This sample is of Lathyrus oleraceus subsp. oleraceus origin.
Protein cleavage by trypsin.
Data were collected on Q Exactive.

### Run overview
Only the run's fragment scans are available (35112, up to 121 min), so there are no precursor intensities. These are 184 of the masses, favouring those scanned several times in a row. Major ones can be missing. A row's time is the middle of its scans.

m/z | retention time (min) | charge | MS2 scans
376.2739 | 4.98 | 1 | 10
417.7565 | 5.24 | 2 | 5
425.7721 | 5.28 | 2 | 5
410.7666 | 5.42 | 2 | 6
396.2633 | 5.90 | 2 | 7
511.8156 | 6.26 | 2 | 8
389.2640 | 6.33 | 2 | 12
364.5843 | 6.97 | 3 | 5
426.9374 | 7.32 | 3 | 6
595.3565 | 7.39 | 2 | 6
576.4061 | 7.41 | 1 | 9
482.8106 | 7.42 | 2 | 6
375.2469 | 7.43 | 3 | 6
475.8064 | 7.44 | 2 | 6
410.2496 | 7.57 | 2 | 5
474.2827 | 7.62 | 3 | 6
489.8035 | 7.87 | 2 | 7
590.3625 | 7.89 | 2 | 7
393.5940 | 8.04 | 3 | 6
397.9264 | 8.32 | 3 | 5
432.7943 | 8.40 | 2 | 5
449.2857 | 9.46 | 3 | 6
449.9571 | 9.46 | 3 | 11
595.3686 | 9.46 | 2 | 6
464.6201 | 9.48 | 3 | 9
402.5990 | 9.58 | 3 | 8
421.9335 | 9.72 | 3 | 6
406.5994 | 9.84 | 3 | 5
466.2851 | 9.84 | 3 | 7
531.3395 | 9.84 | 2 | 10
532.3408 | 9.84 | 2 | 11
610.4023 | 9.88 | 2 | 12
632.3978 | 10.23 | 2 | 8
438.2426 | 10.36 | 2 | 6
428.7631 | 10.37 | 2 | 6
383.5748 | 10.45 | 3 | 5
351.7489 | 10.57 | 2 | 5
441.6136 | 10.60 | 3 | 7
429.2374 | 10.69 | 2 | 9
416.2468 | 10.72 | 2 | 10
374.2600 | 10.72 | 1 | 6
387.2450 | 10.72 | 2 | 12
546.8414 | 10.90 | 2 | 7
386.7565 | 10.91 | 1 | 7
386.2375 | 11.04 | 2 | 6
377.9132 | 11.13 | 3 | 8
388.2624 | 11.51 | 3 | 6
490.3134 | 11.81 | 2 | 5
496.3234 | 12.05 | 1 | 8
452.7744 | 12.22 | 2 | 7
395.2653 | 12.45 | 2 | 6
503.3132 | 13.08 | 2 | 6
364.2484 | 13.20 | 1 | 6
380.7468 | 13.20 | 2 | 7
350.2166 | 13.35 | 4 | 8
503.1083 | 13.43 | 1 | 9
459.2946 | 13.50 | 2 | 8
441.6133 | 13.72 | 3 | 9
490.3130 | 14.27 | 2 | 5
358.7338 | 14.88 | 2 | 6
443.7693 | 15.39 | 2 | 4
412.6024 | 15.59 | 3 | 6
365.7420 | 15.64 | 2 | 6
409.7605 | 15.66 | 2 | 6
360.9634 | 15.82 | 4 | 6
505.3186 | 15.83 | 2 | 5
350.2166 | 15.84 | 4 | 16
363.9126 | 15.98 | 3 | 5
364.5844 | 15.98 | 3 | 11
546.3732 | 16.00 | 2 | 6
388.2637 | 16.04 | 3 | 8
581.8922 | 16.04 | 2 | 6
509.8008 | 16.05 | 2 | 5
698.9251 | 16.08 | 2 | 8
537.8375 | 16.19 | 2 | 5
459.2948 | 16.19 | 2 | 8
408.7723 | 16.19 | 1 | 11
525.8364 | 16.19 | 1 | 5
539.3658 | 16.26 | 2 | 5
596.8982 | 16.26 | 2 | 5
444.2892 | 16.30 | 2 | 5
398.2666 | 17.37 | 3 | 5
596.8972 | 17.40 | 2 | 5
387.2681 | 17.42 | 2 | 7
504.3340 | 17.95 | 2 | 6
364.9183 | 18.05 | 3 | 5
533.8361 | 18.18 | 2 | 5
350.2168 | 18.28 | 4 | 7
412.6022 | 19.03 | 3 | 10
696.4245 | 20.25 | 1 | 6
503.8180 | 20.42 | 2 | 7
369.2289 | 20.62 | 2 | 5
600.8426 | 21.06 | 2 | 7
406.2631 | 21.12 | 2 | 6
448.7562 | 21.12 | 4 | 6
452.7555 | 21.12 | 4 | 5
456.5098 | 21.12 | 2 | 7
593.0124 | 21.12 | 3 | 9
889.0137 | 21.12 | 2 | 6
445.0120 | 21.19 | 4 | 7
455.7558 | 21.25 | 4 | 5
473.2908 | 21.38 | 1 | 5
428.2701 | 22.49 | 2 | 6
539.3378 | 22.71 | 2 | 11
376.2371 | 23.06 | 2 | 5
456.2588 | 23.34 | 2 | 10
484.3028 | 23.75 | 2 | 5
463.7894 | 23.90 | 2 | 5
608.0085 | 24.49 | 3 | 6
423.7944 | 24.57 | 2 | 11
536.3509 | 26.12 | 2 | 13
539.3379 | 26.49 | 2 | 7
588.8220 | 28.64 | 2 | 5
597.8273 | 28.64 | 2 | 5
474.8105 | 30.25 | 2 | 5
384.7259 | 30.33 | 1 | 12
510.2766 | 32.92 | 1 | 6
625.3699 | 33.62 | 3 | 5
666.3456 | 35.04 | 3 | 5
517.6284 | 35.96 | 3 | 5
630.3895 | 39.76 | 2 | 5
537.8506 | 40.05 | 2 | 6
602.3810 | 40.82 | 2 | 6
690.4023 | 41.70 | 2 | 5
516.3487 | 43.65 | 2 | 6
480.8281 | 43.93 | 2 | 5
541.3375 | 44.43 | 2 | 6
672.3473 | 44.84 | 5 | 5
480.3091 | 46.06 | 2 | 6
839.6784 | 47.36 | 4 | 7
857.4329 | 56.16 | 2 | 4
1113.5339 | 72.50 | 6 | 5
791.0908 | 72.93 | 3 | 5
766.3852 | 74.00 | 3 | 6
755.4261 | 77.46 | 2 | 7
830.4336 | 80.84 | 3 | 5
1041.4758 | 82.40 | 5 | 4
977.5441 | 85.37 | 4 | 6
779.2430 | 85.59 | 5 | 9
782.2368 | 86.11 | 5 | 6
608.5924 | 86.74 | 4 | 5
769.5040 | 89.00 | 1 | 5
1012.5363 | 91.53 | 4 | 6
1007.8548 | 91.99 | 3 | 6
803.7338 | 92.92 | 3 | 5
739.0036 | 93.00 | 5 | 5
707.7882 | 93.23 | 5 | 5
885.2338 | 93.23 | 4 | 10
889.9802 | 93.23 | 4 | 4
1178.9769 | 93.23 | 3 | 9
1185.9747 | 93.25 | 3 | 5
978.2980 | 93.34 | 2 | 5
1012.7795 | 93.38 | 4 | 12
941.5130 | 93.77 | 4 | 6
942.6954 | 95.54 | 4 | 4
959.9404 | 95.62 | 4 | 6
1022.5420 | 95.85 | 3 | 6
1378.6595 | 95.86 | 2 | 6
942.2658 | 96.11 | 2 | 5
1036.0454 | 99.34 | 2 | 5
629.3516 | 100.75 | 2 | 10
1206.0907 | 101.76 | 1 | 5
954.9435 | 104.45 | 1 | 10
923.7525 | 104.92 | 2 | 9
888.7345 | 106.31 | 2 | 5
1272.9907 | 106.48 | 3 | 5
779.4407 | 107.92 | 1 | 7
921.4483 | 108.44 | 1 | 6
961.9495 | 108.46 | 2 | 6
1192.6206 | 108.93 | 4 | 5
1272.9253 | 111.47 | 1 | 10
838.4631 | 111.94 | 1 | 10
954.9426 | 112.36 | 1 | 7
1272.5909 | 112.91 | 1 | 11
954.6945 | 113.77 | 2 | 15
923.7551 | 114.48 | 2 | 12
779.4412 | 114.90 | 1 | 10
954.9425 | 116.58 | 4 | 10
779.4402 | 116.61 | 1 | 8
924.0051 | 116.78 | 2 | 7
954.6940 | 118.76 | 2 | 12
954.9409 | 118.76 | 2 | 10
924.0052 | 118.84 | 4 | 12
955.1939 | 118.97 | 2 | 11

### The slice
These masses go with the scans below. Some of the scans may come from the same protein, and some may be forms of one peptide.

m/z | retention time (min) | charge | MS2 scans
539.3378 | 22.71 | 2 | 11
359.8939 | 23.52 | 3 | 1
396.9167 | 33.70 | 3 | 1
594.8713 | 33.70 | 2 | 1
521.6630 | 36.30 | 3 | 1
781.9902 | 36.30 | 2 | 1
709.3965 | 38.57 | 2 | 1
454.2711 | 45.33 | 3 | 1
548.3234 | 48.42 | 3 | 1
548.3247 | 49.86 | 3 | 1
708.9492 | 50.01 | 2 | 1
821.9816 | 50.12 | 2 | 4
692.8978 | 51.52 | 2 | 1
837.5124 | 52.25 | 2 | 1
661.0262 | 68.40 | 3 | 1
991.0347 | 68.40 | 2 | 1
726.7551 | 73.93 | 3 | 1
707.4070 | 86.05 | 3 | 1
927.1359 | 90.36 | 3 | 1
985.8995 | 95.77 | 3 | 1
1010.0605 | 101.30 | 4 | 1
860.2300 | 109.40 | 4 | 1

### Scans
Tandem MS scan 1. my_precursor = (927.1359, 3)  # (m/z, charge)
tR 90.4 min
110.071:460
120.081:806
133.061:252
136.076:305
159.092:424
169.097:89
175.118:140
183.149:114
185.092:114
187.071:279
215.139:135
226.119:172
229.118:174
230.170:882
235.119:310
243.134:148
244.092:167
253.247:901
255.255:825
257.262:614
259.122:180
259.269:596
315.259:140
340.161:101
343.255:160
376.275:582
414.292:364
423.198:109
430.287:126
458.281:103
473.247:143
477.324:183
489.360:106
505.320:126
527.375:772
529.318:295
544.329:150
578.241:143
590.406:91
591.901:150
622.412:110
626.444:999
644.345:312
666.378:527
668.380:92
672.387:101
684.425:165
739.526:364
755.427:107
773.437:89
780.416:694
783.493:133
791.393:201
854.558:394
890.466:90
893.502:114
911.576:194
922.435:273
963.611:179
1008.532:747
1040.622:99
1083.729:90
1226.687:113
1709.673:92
Matched peaks:
m/z 376.275: y1
m/z 477.324: y2
m/z 590.406: y3
m/z 963.611: y6
m/z 458.281: b2
m/z 529.318: b3
m/z 644.345: b4
m/z 922.435: b6
m/z 430.287: a2
m/z 136.076: immonium Y
m/z 159.092: immonium W
m/z 230.170: whole tag
ID: (tmt)-EVADYDWTEEWYPLYLTK(tmt)
Confidence in the match: very likely, 90%
Protein: Protein TIC 55, chloroplastic (TIC55, O49931)

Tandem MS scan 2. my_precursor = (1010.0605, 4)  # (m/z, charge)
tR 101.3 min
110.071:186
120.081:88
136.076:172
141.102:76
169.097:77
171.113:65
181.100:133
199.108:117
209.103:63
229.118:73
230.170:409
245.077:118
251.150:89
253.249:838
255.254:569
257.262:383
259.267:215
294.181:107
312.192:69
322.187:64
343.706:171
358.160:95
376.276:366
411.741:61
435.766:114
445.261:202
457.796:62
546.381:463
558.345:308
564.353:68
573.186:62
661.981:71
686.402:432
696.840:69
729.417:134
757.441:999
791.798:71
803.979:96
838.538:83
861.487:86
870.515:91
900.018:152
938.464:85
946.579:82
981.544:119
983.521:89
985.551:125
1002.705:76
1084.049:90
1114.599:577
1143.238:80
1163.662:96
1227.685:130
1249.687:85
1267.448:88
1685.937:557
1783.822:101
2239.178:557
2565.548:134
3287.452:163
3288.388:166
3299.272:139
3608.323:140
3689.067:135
Matched peaks:
m/z 376.276: y1
m/z 546.381: y3
m/z 946.579: y7
m/z 1249.687: y10
m/z 803.979: y11++
m/z 861.487: y12++
m/z 983.521: y14++
m/z 445.261: b3
m/z 558.345: b4
m/z 686.402: b5
m/z 757.441: b6
m/z 870.515: b7
m/z 985.551: b8
m/z 1114.599: b9
m/z 1227.685: b10
m/z 294.181: internal PTL-H2O
m/z 312.192: internal PTL
m/z 322.187: internal LHA
m/z 358.160: internal IDE
m/z 110.071: immonium H
m/z 230.170: whole tag
ID: (tmt)-SAGLQAIDEIVPTLLHALEDDK(tmt)TSDTALDGLK(tmt)
Confidence in the match: very likely, 90%
Protein: TOG domain-containing protein (KIW84_030259, A0A9D5AZ25)

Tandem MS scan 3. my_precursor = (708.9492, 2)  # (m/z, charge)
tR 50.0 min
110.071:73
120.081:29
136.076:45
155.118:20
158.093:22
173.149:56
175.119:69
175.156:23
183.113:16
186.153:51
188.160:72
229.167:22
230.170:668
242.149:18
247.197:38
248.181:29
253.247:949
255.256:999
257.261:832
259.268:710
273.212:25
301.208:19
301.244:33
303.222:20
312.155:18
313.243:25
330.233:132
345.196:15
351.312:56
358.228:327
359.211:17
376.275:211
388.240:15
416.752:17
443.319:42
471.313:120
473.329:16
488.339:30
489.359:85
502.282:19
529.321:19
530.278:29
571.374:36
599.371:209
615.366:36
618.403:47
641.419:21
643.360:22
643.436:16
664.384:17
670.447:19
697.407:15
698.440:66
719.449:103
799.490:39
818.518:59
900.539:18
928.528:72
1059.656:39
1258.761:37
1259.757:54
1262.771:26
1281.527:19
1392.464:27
Matched peaks:
m/z 376.275: y1
m/z 489.359: y2
m/z 618.403: y3
m/z 818.518: y5
m/z 1059.656: y7
m/z 358.228: b1
m/z 471.313: b2
m/z 599.371: b3
m/z 799.490: b5
m/z 928.528: b6
m/z 330.233: a1
m/z 443.319: a2
m/z 571.374: a3
m/z 900.539: a6
m/z 230.170: whole tag
ID: (tmt)-QLQTVELK(tmt)
Confidence in the match: toss-up, 45%
Could also be: (tmt)-QLQVTELK(tmt) (long shot, 35%); anything else (long shot, 20%)
The order of two neighbouring residues is in doubt.
Protein: Heavy metal-associated isoprenylated plant protein 23 (KIW84_071419, A0A9D4ZTN2), if the peptide is right

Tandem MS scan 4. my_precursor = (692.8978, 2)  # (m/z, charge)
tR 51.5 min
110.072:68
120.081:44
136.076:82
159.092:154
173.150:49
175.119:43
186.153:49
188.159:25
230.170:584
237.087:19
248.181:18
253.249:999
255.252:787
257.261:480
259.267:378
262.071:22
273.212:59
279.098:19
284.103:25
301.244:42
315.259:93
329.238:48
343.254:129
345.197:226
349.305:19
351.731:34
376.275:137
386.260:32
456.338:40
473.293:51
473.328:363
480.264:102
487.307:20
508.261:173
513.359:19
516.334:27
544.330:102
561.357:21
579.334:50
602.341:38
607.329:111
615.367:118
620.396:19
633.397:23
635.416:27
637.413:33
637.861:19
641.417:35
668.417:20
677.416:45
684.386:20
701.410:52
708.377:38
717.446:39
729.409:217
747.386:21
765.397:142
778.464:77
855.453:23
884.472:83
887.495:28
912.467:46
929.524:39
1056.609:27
Matched peaks:
m/z 376.275: y1
m/z 473.328: y2
m/z 620.396: y3
m/z 677.416: y4
m/z 778.464: y5
m/z 345.197: b1
m/z 508.261: b2
m/z 607.329: b3
m/z 708.377: b4
m/z 765.397: b5
m/z 912.467: b6
m/z 747.386: b5-H2O
m/z 480.264: a2
m/z 579.334: a3
m/z 884.472: a6
m/z 684.386: p-NH3++
m/z 120.081: immonium F
m/z 136.076: immonium Y
m/z 230.170: whole tag
ID: (tmt)-DYVTGFPK(tmt)
Confidence in the match: near certain, 99%
Protein: Enoyl reductase (ER) domain-containing protein (KIW84_046204, A0A9D4XML2)

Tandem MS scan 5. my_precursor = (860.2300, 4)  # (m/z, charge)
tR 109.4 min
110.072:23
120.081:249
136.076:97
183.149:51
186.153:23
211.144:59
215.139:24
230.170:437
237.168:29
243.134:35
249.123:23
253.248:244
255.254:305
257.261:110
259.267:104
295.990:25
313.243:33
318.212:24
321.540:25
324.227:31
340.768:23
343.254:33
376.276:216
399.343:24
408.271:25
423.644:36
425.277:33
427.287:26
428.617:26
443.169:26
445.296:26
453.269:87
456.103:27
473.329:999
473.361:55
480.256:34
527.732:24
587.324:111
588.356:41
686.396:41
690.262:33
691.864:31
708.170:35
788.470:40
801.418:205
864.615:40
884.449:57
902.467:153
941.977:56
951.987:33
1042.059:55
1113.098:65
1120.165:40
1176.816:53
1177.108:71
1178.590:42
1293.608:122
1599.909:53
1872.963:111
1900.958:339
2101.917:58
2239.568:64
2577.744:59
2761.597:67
Matched peaks:
m/z 376.276: y1
m/z 473.329: y2
m/z 237.168: y2++
m/z 588.356: y3
m/z 788.470: y5
m/z 343.254: b1
m/z 587.324: b3
m/z 686.396: b4
m/z 801.418: b5
m/z 902.467: b6
m/z 1293.608: b9
m/z 1900.958: b12
m/z 1177.108: b16++
m/z 884.449: b6-H2O
m/z 941.977: b12-H2O++
m/z 1872.963: a12
m/z 183.149: internal PL-CO
m/z 211.144: internal PL
m/z 215.139: internal LE-CO
m/z 243.134: internal LE
m/z 249.123: internal TF
m/z 324.227: internal PLL
m/z 427.287: internal SK(tmt)-H2O
m/z 445.296: internal SK(tmt)
m/z 453.269: internal PLLE
m/z 120.081: immonium F
m/z 136.076: immonium Y
m/z 230.170: whole tag
ID: (tmt)-IEDVDTFEDYSK(tmt)PLLELLASLDPK(tmt)
Confidence in the match: near certain, 99%
Protein: (S)-hydroxynitrile lyase (KIW84_024824, A0A9D4YMG6)

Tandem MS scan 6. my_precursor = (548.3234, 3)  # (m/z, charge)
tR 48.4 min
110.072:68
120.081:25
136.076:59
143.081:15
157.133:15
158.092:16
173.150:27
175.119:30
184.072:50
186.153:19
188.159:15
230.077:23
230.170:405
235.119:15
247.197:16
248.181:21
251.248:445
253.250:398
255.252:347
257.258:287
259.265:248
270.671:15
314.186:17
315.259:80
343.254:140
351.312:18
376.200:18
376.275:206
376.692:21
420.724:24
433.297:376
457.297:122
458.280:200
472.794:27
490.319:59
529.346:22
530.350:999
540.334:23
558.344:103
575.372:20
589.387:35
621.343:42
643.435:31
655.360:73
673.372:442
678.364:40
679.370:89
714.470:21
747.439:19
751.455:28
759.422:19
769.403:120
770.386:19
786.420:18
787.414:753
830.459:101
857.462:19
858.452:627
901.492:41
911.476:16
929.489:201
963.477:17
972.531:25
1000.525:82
Matched peaks:
m/z 376.275: y1
m/z 433.297: y2
m/z 530.350: y3
m/z 643.435: y4
m/z 714.470: y5
m/z 343.254: b1
m/z 457.297: b2
m/z 558.344: b3
m/z 673.372: b4
m/z 787.414: b5
m/z 858.452: b6
m/z 929.489: b7
m/z 1000.525: b8
m/z 540.334: b3-H2O
m/z 655.360: b4-H2O
m/z 769.403: b5-H2O
m/z 770.386: b5-NH3
m/z 911.476: b7-H2O
m/z 315.259: a1
m/z 759.422: a5
m/z 830.459: a6
m/z 901.492: a7
m/z 972.531: a8
m/z 143.081: internal AA
m/z 230.077: internal N(deam)N
m/z 230.170: whole tag
ID: (tmt)-LNTN(deam)NAAALPGK(tmt)
Confidence in the match: near certain, 99%
Protein: Non-specific lipid-transfer protein 1 (A0A161AT60)

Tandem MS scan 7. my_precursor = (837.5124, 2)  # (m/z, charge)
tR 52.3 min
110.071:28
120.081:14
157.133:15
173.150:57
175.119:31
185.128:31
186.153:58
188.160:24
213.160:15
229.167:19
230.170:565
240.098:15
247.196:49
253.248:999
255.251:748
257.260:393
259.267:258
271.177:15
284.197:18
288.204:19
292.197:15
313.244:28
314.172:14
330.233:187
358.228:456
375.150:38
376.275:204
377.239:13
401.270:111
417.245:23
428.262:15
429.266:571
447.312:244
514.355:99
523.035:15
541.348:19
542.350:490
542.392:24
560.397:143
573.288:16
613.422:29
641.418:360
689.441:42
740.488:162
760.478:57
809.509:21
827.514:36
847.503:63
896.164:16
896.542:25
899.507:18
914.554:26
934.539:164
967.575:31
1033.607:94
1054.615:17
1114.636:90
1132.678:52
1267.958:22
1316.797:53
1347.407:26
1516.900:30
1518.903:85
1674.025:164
Matched peaks:
m/z 376.275: y1
m/z 447.312: y2
m/z 560.397: y3
m/z 689.441: y4
m/z 760.478: y5
m/z 847.503: y6
m/z 934.539: y7
m/z 1033.607: y8
m/z 1132.678: y9
m/z 1316.797: y11
m/z 358.228: b1
m/z 429.266: b2
m/z 542.350: b3
m/z 641.418: b4
m/z 740.488: b5
m/z 827.514: b6
m/z 914.554: b7
m/z 1114.636: b9
m/z 809.509: b6-H2O
m/z 896.542: b7-H2O
m/z 967.575: b8-H2O
m/z 330.233: a1
m/z 401.270: a2
m/z 514.355: a3
m/z 613.422: a4
m/z 1674.025: p
m/z 157.133: internal AI-CO
m/z 185.128: internal AI
m/z 213.160: internal IV
m/z 284.197: internal AIV
m/z 314.172: internal AEI
m/z 375.150: internal SSAE
m/z 230.170: whole tag
ID: (tmt)-QAIVVSSAEIAK(tmt)
Confidence in the match: near certain, 99%
Protein: Cytochrome P450 (KIW84_076394, A0A9D4VZ34)

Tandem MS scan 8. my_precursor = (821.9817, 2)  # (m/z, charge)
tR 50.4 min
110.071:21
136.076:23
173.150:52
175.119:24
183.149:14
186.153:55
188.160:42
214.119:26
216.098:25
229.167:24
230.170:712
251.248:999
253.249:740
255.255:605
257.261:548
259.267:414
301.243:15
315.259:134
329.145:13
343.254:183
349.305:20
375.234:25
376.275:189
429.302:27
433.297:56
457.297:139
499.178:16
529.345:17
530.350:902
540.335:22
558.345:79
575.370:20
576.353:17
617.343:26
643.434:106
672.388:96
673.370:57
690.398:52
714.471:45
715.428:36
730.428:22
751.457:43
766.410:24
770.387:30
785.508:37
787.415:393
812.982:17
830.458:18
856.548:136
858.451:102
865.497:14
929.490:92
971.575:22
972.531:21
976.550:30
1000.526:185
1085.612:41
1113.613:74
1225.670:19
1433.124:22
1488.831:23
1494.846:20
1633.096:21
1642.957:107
Same neutral mass as scan 6, at another charge, but 2 min later. A modification may sit on another residue here, which would move the fragments between the two sites. Recurring here: that scan's b6, b7, b8, y1, y2, y3, y4 and y5.
Matched peaks:
m/z 376.275: y1
m/z 433.297: y2
m/z 530.350: y3
m/z 643.434: y4
m/z 714.471: y5
m/z 785.508: y6
m/z 856.548: y7
m/z 971.575: y8
m/z 1085.612: y9
m/z 343.254: b1
m/z 457.297: b2
m/z 558.345: b3
m/z 672.388: b4
m/z 787.415: b5
m/z 858.451: b6
m/z 929.490: b7
m/z 1000.526: b8
m/z 1113.613: b9
m/z 540.335: b3-H2O
m/z 770.387: b5-NH3
m/z 315.259: a1
m/z 429.302: a2
m/z 830.458: a6
m/z 972.531: a8
m/z 812.982: p-H2O++
m/z 1642.957: p
m/z 214.119: internal AAA
m/z 329.145: internal N(deam)AAA
m/z 230.170: whole tag
ID: (tmt)-LNTNN(deam)AAALPGK(tmt)
Confidence in the match: near certain, 99%
Protein: Non-specific lipid-transfer protein 1 (A0A161AT60)

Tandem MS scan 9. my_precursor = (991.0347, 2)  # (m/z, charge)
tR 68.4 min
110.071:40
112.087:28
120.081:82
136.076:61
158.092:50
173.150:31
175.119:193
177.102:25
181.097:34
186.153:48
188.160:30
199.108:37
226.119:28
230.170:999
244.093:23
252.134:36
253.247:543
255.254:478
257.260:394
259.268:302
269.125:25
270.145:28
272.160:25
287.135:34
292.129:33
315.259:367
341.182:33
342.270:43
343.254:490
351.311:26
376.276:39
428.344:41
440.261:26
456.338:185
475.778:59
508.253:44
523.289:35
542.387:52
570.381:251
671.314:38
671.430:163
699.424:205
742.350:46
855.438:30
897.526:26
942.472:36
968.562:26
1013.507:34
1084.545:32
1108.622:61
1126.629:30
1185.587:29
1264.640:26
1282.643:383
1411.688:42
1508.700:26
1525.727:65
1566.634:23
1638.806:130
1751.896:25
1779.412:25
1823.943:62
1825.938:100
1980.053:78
Matched peaks:
m/z 175.119: y1
m/z 508.253: y4
m/z 671.314: y5
m/z 742.350: y6
m/z 855.438: y7
m/z 942.472: y8
m/z 1013.507: y9
m/z 1084.545: y10
m/z 1185.587: y11
m/z 1282.643: y12
m/z 1411.688: y13
m/z 1525.727: y14
m/z 1638.806: y15
m/z 343.254: b1
m/z 456.338: b2
m/z 570.381: b3
m/z 699.424: b4
m/z 897.526: b6
m/z 968.562: b7
m/z 1126.629: b9
m/z 158.092: y1-NH3
m/z 287.135: y2-NH3
m/z 1264.640: y12-H2O
m/z 1508.700: y14-NH3
m/z 1108.622: b9-H2O
m/z 315.259: a1
m/z 428.344: a2
m/z 542.387: a3
m/z 671.430: a4
m/z 181.097: internal PT-H2O
m/z 199.108: internal PT
m/z 244.093: internal NE
m/z 252.134: internal PTA-H2O
m/z 270.145: internal PTA
m/z 272.160: internal ASL
m/z 292.129: internal AYG
m/z 341.182: internal PTAA
m/z 112.087: immonium R-NH3
m/z 120.081: immonium F
m/z 136.076: immonium Y
m/z 230.170: whole tag
ID: (tmt)-IINEPTAASLAYGFER
Confidence in the match: near certain, 99%
Protein: Stromal 70 kDa heat shock-related protein, chloroplastic (HSP70, Q02028)

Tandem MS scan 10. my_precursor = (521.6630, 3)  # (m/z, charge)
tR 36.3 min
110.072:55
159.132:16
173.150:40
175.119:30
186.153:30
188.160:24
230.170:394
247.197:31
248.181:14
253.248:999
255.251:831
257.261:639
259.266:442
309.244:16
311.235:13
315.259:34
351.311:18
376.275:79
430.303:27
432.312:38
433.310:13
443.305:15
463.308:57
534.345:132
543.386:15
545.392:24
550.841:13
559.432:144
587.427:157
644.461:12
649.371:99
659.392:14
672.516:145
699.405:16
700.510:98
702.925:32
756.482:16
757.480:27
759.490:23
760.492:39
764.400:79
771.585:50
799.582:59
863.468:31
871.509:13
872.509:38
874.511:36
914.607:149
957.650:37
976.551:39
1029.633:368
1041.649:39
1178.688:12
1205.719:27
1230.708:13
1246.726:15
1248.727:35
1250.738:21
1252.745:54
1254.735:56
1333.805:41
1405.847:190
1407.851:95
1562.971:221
Matched peaks:
m/z 376.275: y1
m/z 463.308: y2
m/z 534.345: y3
m/z 649.371: y4
m/z 764.400: y5
m/z 863.468: y6
m/z 976.551: y7
m/z 587.427: b1
m/z 700.510: b2
m/z 799.582: b3
m/z 914.607: b4
m/z 1029.633: b5
m/z 550.841: b6++
m/z 559.432: a1
m/z 672.516: a2
m/z 771.585: a3
m/z 1562.971: p
m/z 230.170: whole tag
ID: (tmt)-K(tmt)LVDDASK(tmt)
Confidence in the match: near certain, 99%
Protein: Stromal 70 kDa heat shock-related protein, chloroplastic (HSP70, Q02028)

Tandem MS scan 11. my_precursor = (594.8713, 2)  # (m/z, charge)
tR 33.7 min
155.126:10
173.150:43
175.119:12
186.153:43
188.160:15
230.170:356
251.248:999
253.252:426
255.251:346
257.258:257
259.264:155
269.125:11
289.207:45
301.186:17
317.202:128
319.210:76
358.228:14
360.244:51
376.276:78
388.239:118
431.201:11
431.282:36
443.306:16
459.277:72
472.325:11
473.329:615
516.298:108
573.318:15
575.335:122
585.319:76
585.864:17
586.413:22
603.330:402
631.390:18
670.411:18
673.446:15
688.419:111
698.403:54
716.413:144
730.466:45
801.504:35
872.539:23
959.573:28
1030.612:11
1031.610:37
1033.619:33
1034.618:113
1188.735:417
Matched peaks:
m/z 376.276: y1
m/z 473.329: y2
m/z 586.413: y3
m/z 673.446: y4
m/z 730.466: y5
m/z 801.504: y6
m/z 872.539: y7
m/z 317.202: b1
m/z 388.239: b2
m/z 459.277: b3
m/z 516.298: b4
m/z 603.330: b5
m/z 716.413: b6
m/z 585.319: b5-H2O
m/z 698.403: b6-H2O
m/z 289.207: a1
m/z 360.244: a2
m/z 431.282: a3
m/z 575.335: a5
m/z 688.419: a6
m/z 585.864: p-H2O++
m/z 1188.735: p
m/z 230.170: whole tag
ID: (tmt)-SAAGSIPK(tmt)
Confidence in the match: near certain, 99%
Protein: Non-specific lipid-transfer protein 1 (A0A161AT60)

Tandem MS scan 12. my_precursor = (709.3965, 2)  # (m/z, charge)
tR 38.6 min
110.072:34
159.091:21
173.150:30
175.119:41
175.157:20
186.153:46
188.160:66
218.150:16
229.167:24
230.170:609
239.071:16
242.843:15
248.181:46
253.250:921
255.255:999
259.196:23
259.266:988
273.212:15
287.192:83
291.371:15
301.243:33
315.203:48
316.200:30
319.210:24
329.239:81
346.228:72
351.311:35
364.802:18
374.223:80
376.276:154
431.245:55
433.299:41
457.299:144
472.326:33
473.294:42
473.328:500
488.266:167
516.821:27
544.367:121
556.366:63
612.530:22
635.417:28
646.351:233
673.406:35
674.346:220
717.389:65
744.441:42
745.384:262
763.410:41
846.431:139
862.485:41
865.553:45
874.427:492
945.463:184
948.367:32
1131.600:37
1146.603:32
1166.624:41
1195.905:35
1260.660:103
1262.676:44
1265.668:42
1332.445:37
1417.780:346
Matched peaks:
m/z 376.276: y1
m/z 473.328: y2
m/z 544.367: y3
m/z 673.406: y4
m/z 744.441: y5
m/z 1131.600: y9
m/z 287.192: b1
m/z 374.223: b2
m/z 431.245: b3
m/z 488.266: b4
m/z 674.346: b5
m/z 745.384: b6
m/z 874.427: b7
m/z 945.463: b8
m/z 259.196: a1
m/z 346.228: a2
m/z 646.351: a5
m/z 717.389: a6
m/z 846.431: a7
m/z 1417.780: p
m/z 159.091: immonium W
m/z 230.170: whole tag
ID: (tmt)-GSGGWAEAPK(tmt)
Confidence in the match: near certain, 99%
Protein: Uncharacterized protein (KIW84_021014, A0A9D4Y792)

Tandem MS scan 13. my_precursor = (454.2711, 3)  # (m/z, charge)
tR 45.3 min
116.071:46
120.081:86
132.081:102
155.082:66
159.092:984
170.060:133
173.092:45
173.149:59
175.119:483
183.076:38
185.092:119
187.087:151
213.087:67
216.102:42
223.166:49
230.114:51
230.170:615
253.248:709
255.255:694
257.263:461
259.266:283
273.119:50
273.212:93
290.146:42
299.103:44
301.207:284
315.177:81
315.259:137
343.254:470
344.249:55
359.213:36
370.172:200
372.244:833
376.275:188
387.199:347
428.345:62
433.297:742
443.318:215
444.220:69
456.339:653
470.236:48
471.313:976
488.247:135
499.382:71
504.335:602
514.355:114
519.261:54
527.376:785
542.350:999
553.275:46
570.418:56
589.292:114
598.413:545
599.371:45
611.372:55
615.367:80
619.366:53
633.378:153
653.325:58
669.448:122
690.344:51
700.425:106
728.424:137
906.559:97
Matched peaks:
m/z 175.119: y1
m/z 290.146: y2
m/z 387.199: y3
m/z 488.247: y4
m/z 589.292: y5
m/z 690.344: y6
m/z 343.254: b1
m/z 456.339: b2
m/z 527.376: b3
m/z 598.413: b4
m/z 669.448: b5
m/z 273.119: y2-NH3
m/z 370.172: y3-NH3
m/z 470.236: y4-H2O
m/z 315.259: a1
m/z 428.345: a2
m/z 499.382: a3
m/z 570.418: a4
m/z 230.170: whole tag
ID: (tmt)-LLAAATTTPDR at M+2
Confidence in the match: near certain, 99%
Protein: Non-specific lipid-transfer protein 1 (A0A161AT60)
Another precursor seems to contribute: (tmt)-AAVAWEAGK(tmt), charge 3, m/z 454.27; its peaks: b2 372.244, y1 376.275, y2 433.297, b3 471.313, y3 504.335, b4 542.350, y4 633.378, b5 728.424

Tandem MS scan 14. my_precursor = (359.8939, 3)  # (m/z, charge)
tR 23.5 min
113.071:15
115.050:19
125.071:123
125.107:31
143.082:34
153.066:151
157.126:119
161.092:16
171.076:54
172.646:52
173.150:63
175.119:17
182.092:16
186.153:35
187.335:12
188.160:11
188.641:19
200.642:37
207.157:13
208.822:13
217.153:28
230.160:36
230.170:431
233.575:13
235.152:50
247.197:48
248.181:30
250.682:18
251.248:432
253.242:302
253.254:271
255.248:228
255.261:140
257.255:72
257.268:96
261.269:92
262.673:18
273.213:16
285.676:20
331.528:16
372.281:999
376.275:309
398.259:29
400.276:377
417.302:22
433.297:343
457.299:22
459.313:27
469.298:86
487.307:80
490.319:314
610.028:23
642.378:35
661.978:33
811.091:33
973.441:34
Matched peaks: no assignments
ID: none found

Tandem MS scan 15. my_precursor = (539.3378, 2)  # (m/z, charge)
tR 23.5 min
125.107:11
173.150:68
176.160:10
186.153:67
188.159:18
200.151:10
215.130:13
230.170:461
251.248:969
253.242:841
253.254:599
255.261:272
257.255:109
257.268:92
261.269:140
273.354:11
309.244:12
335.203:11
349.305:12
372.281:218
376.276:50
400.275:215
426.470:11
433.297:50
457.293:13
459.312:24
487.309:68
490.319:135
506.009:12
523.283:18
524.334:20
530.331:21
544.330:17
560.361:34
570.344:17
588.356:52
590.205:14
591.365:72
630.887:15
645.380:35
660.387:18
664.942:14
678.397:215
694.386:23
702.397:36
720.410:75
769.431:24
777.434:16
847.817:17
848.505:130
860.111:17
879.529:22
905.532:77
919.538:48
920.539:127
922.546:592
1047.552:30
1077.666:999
Matched peaks: no assignments
ID: no confident match

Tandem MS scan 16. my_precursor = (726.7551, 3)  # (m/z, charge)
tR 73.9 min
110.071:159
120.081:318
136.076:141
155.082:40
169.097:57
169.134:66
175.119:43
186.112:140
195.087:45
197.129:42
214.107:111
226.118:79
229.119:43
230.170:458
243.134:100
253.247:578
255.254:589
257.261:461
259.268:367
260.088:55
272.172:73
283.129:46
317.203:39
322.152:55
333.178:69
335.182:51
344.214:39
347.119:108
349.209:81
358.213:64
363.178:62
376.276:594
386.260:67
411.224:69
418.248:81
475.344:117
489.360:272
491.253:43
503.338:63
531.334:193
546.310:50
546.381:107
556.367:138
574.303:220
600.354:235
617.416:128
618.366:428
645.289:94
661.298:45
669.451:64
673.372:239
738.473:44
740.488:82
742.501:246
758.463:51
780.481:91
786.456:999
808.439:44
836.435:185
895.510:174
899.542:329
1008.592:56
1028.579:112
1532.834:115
Matched peaks:
m/z 376.276: y1
m/z 489.360: y2
m/z 617.416: y3
m/z 780.481: y4
m/z 895.510: y5
m/z 1008.592: y6
m/z 317.203: b1
m/z 418.248: b2
m/z 531.334: b3
m/z 618.366: b4
m/z 786.456: b6
m/z 899.542: b7
m/z 1028.579: b8
m/z 600.354: b4-H2O
m/z 503.338: a3
m/z 758.463: a6
m/z 411.224: internal PALE
m/z 136.076: immonium Y
m/z 230.170: whole tag
ID: (tmt)-STISPALEAAIDYQLK(tmt)
Confidence in the match: near certain, 99%
Protein: Proteasome activator subunit 4 (KIW84_054632, A0A9D4WVV0)

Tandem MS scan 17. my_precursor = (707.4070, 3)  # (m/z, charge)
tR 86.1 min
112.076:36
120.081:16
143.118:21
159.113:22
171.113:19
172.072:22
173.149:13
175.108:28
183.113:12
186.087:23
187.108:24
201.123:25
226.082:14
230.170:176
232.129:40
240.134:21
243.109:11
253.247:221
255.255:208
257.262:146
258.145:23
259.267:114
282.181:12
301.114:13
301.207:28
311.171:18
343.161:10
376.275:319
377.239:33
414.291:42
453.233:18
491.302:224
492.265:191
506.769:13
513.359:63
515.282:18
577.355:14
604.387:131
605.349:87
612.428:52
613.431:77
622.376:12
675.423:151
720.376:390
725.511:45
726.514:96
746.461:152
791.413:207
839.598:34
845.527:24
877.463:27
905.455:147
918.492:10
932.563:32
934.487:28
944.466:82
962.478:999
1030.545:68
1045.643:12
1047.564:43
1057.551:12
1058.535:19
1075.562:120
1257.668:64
Matched peaks:
m/z 376.275: y1
m/z 491.302: y2
m/z 604.387: y3
m/z 675.423: y4
m/z 746.461: y5
m/z 845.527: y6
m/z 932.563: y7
m/z 1045.643: y8
m/z 377.239: b1
m/z 492.265: b2
m/z 605.349: b3
m/z 720.376: b4
m/z 791.413: b5
m/z 905.455: b6
m/z 962.478: b7
m/z 1075.562: b8
m/z 944.466: b7-H2O
m/z 1057.551: b8-H2O
m/z 1058.535: b8-NH3
m/z 1257.668: b10-H2O
m/z 577.355: a3
m/z 877.463: a6
m/z 934.487: a7
m/z 1047.564: a8
m/z 143.118: internal GI-CO
m/z 159.113: internal SV-CO
m/z 171.113: internal GI
m/z 172.072: internal NG
m/z 183.113: internal LS-H2O
m/z 186.087: internal AN
m/z 187.108: internal SV
m/z 201.123: internal LS
m/z 240.134: internal SVA-H2O
m/z 243.109: internal ANG
m/z 258.145: internal SVA
m/z 301.114: internal DAN
m/z 120.081: immonium F
m/z 230.170: whole tag
ID: (tmt)-FDIDANGILSVAAIDK(tmt)
Confidence in the match: near certain, 99%
Protein: Stromal 70 kDa heat shock-related protein, chloroplastic (HSP70, Q02028)

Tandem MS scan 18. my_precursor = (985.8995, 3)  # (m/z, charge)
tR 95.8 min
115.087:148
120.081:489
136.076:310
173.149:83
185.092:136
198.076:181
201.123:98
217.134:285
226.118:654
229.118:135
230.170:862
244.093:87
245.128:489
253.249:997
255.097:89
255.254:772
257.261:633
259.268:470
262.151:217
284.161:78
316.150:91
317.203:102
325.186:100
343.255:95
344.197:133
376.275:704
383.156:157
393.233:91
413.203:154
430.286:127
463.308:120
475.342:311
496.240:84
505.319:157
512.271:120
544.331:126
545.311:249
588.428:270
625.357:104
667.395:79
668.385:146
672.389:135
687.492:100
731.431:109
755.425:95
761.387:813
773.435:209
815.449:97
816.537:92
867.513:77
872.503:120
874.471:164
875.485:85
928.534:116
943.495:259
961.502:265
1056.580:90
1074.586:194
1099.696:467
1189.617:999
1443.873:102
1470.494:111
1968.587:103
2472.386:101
Matched peaks:
m/z 376.275: y1
m/z 475.342: y2
m/z 588.428: y3
m/z 687.492: y4
m/z 816.537: y5
m/z 1099.696: y8
m/z 343.255: b1
m/z 430.286: b2
m/z 545.311: b3
m/z 761.387: b5
m/z 874.471: b6
m/z 961.502: b7
m/z 1074.586: b8
m/z 1189.617: b9
m/z 943.495: b7-H2O
m/z 1056.580: b8-H2O
m/z 284.161: internal VPS
m/z 316.150: internal DIS
m/z 325.186: internal PQV
m/z 344.197: internal VPF
m/z 413.203: internal SLDP
m/z 512.271: internal PSVEV
m/z 625.357: internal PSVEVL
m/z 120.081: immonium F
m/z 230.170: whole tag
ID: (tmt)-ISDTDISLDPQVPFVPSVEVLVK(tmt)
Confidence in the match: near certain, 99%
Protein: TOG domain-containing protein (KIW84_030259, A0A9D5AZ25)

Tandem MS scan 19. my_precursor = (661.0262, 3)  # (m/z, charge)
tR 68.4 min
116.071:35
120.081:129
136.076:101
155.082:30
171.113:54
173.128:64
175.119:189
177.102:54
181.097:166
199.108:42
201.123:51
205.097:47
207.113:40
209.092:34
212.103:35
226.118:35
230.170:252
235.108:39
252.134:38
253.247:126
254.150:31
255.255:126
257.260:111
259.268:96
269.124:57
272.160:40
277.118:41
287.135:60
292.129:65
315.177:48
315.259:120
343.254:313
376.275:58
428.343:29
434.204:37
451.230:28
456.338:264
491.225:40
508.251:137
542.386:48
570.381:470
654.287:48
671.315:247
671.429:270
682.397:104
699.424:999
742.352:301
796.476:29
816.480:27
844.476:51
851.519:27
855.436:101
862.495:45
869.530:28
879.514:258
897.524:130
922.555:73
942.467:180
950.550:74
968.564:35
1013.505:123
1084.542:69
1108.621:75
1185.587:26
The same neutral mass as scan 9, at another charge and at about the same time. Recurring here: scan 9's y4, y5, y6, y7, y8, y9, y10 and y11.
Matched peaks:
m/z 175.119: y1
m/z 451.230: y3
m/z 226.118: y3++
m/z 508.251: y4
m/z 671.315: y5
m/z 742.352: y6
m/z 855.436: y7
m/z 942.467: y8
m/z 1013.505: y9
m/z 1084.542: y10
m/z 1185.587: y11
m/z 343.254: b1
m/z 456.338: b2
m/z 570.381: b3
m/z 699.424: b4
m/z 796.476: b5
m/z 897.524: b6
m/z 968.564: b7
m/z 287.135: y2-NH3
m/z 434.204: y3-NH3
m/z 491.225: y4-NH3
m/z 654.287: y5-NH3
m/z 682.397: b4-NH3
m/z 879.514: b6-H2O
m/z 950.550: b7-H2O
m/z 1108.621: b9-H2O
m/z 315.259: a1
m/z 428.343: a2
m/z 542.386: a3
m/z 671.429: a4
m/z 869.530: a6
m/z 171.113: internal PT-CO
m/z 173.128: internal SL-CO
m/z 177.102: internal GF-CO
m/z 181.097: internal PT-H2O
m/z 199.108: internal PT
m/z 201.123: internal SL
m/z 205.097: internal GF
m/z 207.113: internal AY-CO
m/z 235.108: internal AY
m/z 254.150: internal ASL-H2O
m/z 272.160: internal ASL
m/z 277.118: internal FE
m/z 292.129: internal AYG
m/z 120.081: immonium F
m/z 136.076: immonium Y
m/z 230.170: whole tag
ID: (tmt)-IINEPTAASLAYGFER
Confidence in the match: near certain, 99%
Protein: Stromal 70 kDa heat shock-related protein, chloroplastic (HSP70, Q02028)

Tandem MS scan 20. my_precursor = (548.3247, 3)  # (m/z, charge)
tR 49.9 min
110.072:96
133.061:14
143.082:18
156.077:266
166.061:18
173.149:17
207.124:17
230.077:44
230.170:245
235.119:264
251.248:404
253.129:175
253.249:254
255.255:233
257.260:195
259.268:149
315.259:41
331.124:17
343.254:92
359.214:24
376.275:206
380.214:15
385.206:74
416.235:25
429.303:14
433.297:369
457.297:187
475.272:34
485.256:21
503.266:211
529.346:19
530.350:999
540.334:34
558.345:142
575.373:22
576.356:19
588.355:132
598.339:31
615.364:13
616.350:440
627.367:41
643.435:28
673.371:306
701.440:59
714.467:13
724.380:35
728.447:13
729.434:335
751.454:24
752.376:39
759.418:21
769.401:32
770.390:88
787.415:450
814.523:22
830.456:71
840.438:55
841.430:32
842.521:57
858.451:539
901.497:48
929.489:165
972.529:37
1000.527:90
Same neutral mass as scan 8, at another charge. A modification may sit on another residue here, which would move the fragments between the two sites. Recurring here: that scan's b6, b7, b8, y1, y2, y3, y4 and y5.
Matched peaks:
m/z 376.275: y1
m/z 433.297: y2
m/z 530.350: y3
m/z 643.435: y4
m/z 714.467: y5
m/z 343.254: b1
m/z 457.297: b2
m/z 558.345: b3
m/z 673.371: b4
m/z 787.415: b5
m/z 858.451: b6
m/z 929.489: b7
m/z 1000.527: b8
m/z 540.334: b3-H2O
m/z 769.401: b5-H2O
m/z 770.390: b5-NH3
m/z 840.438: b6-H2O
m/z 841.430: b6-NH3
m/z 315.259: a1
m/z 429.303: a2
m/z 759.418: a5
m/z 830.456: a6
m/z 901.497: a7
m/z 972.529: a8
m/z 143.082: internal AA
m/z 230.077: internal N(deam)N
m/z 331.124: internal NTN(deam)
m/z 230.170: whole tag
ID: (tmt)-LNTN(deam)NAAALPGK(tmt)
Confidence in the match: very likely, 95%
Protein: Non-specific lipid-transfer protein 1 (A0A161AT60)

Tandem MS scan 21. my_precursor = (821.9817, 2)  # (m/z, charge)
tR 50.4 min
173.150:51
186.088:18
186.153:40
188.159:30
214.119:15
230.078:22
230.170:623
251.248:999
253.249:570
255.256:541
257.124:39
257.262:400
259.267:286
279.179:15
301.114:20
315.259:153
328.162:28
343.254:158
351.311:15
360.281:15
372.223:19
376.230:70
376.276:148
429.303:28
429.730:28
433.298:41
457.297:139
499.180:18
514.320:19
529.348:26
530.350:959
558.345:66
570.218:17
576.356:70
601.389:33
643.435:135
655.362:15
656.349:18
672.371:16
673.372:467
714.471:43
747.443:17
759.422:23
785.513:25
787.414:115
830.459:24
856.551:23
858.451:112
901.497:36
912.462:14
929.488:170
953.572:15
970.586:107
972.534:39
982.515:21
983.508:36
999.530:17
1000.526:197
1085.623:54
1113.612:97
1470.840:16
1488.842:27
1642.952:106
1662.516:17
The same precursor as scan 8 and at about the same time. A modification may sit on another residue here, which would move the fragments between the two sites. The peaks in common include that scan's y1, y2, y3, y4, y5, y6, y7 and y9.
Matched peaks:
m/z 376.276: y1
m/z 433.298: y2
m/z 530.350: y3
m/z 643.435: y4
m/z 714.471: y5
m/z 785.513: y6
m/z 856.551: y7
m/z 970.586: y8
m/z 1085.623: y9
m/z 343.254: b1
m/z 457.297: b2
m/z 558.345: b3
m/z 673.372: b4
m/z 787.414: b5
m/z 858.451: b6
m/z 929.488: b7
m/z 1000.526: b8
m/z 1113.612: b9
m/z 655.362: b4-H2O
m/z 656.349: b4-NH3
m/z 912.462: b7-NH3
m/z 982.515: b8-H2O
m/z 983.508: b8-NH3
m/z 315.259: a1
m/z 429.303: a2
m/z 759.422: a5
m/z 830.459: a6
m/z 901.497: a7
m/z 972.534: a8
m/z 1642.952: p
m/z 186.088: internal NA
m/z 214.119: internal AAA
m/z 230.078: internal N(deam)N
m/z 257.124: internal NAA
m/z 301.114: internal N(deam)NA
m/z 328.162: internal NAAA
m/z 230.170: whole tag
ID: (tmt)-LNTN(deam)NAAALPGK(tmt)
Confidence in the match: near certain, 99%
Protein: Non-specific lipid-transfer protein 1 (A0A161AT60)

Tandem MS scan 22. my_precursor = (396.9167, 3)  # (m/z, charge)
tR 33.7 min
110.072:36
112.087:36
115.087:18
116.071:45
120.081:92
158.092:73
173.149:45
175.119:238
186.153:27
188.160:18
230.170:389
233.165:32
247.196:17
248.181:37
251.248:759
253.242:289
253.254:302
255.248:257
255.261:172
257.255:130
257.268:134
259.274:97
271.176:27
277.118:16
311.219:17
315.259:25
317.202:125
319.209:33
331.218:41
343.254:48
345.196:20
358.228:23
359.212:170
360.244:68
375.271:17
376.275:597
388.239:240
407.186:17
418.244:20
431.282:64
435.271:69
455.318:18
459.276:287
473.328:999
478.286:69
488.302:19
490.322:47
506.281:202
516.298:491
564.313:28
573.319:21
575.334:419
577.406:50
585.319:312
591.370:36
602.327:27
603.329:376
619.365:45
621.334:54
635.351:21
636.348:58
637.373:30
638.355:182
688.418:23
The same neutral mass as scan 11, at another charge and at about the same time. Recurring here: that scan's b1, b2, b3, b4, b5, y1 and y2.
Matched peaks:
m/z 376.275: y1
m/z 473.328: y2
m/z 317.202: b1
m/z 388.239: b2
m/z 459.276: b3
m/z 516.298: b4
m/z 603.329: b5
m/z 455.318: y2-H2O
m/z 585.319: b5-H2O
m/z 360.244: a2
m/z 431.282: a3
m/z 488.302: a4
m/z 575.334: a5
m/z 230.170: whole tag
ID: (tmt)-SAAGSIPK(tmt)
Confidence in the match: near certain, 99%
Protein: Non-specific lipid-transfer protein 1 (A0A161AT60)

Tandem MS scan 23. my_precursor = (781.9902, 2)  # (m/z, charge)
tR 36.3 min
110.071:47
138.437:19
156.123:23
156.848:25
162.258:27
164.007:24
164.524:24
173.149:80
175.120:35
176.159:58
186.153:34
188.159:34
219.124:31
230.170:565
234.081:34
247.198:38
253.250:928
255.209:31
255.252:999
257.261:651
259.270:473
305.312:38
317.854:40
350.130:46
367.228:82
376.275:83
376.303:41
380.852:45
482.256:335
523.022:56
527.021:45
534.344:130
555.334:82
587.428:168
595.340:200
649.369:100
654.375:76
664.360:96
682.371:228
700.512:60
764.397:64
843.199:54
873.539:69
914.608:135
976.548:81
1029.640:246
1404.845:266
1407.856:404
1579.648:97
The same neutral mass as scan 10, at another charge and at about the same time. Recurring here: scan 10's b2, b4, b5, y1, y3, y4, y5 and y7.
Matched peaks:
m/z 376.275: y1
m/z 534.344: y3
m/z 649.369: y4
m/z 764.397: y5
m/z 976.548: y7
m/z 587.428: b1
m/z 700.512: b2
m/z 914.608: b4
m/z 1029.640: b5
m/z 230.170: whole tag
ID: (tmt)-K(tmt)LVDDASK(tmt)
Confidence in the match: very likely, 90%
Protein: Stromal 70 kDa heat shock-related protein, chloroplastic (HSP70, Q02028)

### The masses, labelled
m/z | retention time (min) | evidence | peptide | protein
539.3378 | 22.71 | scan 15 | unlabelled | -
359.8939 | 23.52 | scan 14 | unlabelled | -
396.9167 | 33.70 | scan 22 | (tmt)-SAAGSIPK(tmt) | Non-specific lipid-transfer protein 1 (A0A161AT60)
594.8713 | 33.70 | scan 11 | (tmt)-SAAGSIPK(tmt) | Non-specific lipid-transfer protein 1 (A0A161AT60)
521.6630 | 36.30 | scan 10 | (tmt)-K(tmt)LVDDASK(tmt) | HSP70
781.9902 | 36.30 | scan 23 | (tmt)-K(tmt)LVDDASK(tmt) | HSP70
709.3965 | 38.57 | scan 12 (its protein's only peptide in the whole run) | (tmt)-GSGGWAEAPK(tmt) | Uncharacterized protein (A0A9D4Y792) (rests on one peptide)
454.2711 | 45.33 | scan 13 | (tmt)-LLAAATTTPDR at M+2 | Non-specific lipid-transfer protein 1 (A0A161AT60)
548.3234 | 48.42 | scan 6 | (tmt)-LNTN(deam)NAAALPGK(tmt) | Non-specific lipid-transfer protein 1 (A0A161AT60)
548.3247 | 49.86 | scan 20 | (tmt)-LNTN(deam)NAAALPGK(tmt) | Non-specific lipid-transfer protein 1 (A0A161AT60)
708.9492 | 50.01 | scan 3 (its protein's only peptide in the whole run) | (tmt)-QLQTVELK(tmt) (only a guess) | Heavy metal-associated isoprenylated plant protein 23 (A0A9D4ZTN2), if the peptide is right (rests on one peptide)
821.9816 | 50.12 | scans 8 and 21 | (tmt)-LNTN(deam)NAAALPGK(tmt) | Non-specific lipid-transfer protein 1 (A0A161AT60)
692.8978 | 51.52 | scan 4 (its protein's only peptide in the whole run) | (tmt)-DYVTGFPK(tmt) | Enoyl reductase (ER) domain-containing protein (A0A9D4XML2) (rests on one peptide)
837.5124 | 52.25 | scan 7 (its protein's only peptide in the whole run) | (tmt)-QAIVVSSAEIAK(tmt) | Cytochrome P450 (A0A9D4VZ34) (rests on one peptide)
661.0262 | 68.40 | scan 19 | (tmt)-IINEPTAASLAYGFER | HSP70
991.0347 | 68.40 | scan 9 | (tmt)-IINEPTAASLAYGFER | HSP70
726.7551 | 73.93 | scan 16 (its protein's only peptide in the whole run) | (tmt)-STISPALEAAIDYQLK(tmt) | Proteasome activator subunit 4 (A0A9D4WVV0) (rests on one peptide)
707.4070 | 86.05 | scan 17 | (tmt)-FDIDANGILSVAAIDK(tmt) | HSP70
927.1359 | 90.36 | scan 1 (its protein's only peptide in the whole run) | (tmt)-EVADYDWTEEWYPLYLTK(tmt) | TIC55 (rests on one peptide)
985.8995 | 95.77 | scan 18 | (tmt)-ISDTDISLDPQVPFVPSVEVLVK(tmt) | TOG domain-containing protein (A0A9D5AZ25)
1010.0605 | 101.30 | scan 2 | (tmt)-SAGLQAIDEIVPTLLHALEDDK(tmt)TSDTALDGLK(tmt) | TOG domain-containing protein (A0A9D5AZ25)
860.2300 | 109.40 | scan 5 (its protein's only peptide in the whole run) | (tmt)-IEDVDTFEDYSK(tmt)PLLELLASLDPK(tmt) | (S)-hydroxynitrile lyase (A0A9D4YMG6) (rests on one peptide)

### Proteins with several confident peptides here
- Scans 2 and 18: 2 peptides of TOG domain-containing protein (KIW84_030259, A0A9D5AZ25). These scans cover residues 609-631 and 1997-2028 of its 2631 residues.
- Scans 6, 8, 11, 13, 20, 21 and 22: 3 peptides of Non-specific lipid-transfer protein 1 (A0A161AT60). These scans cover residues 62-72 and 81-100 of its 120 residues.
- Scans 9, 10, 17, 19 and 23: 3 peptides of Stromal 70 kDa heat shock-related protein, chloroplastic (HSP70, Q02028). These scans cover residues 188-195, 234-249 and 537-552 of its 706 residues.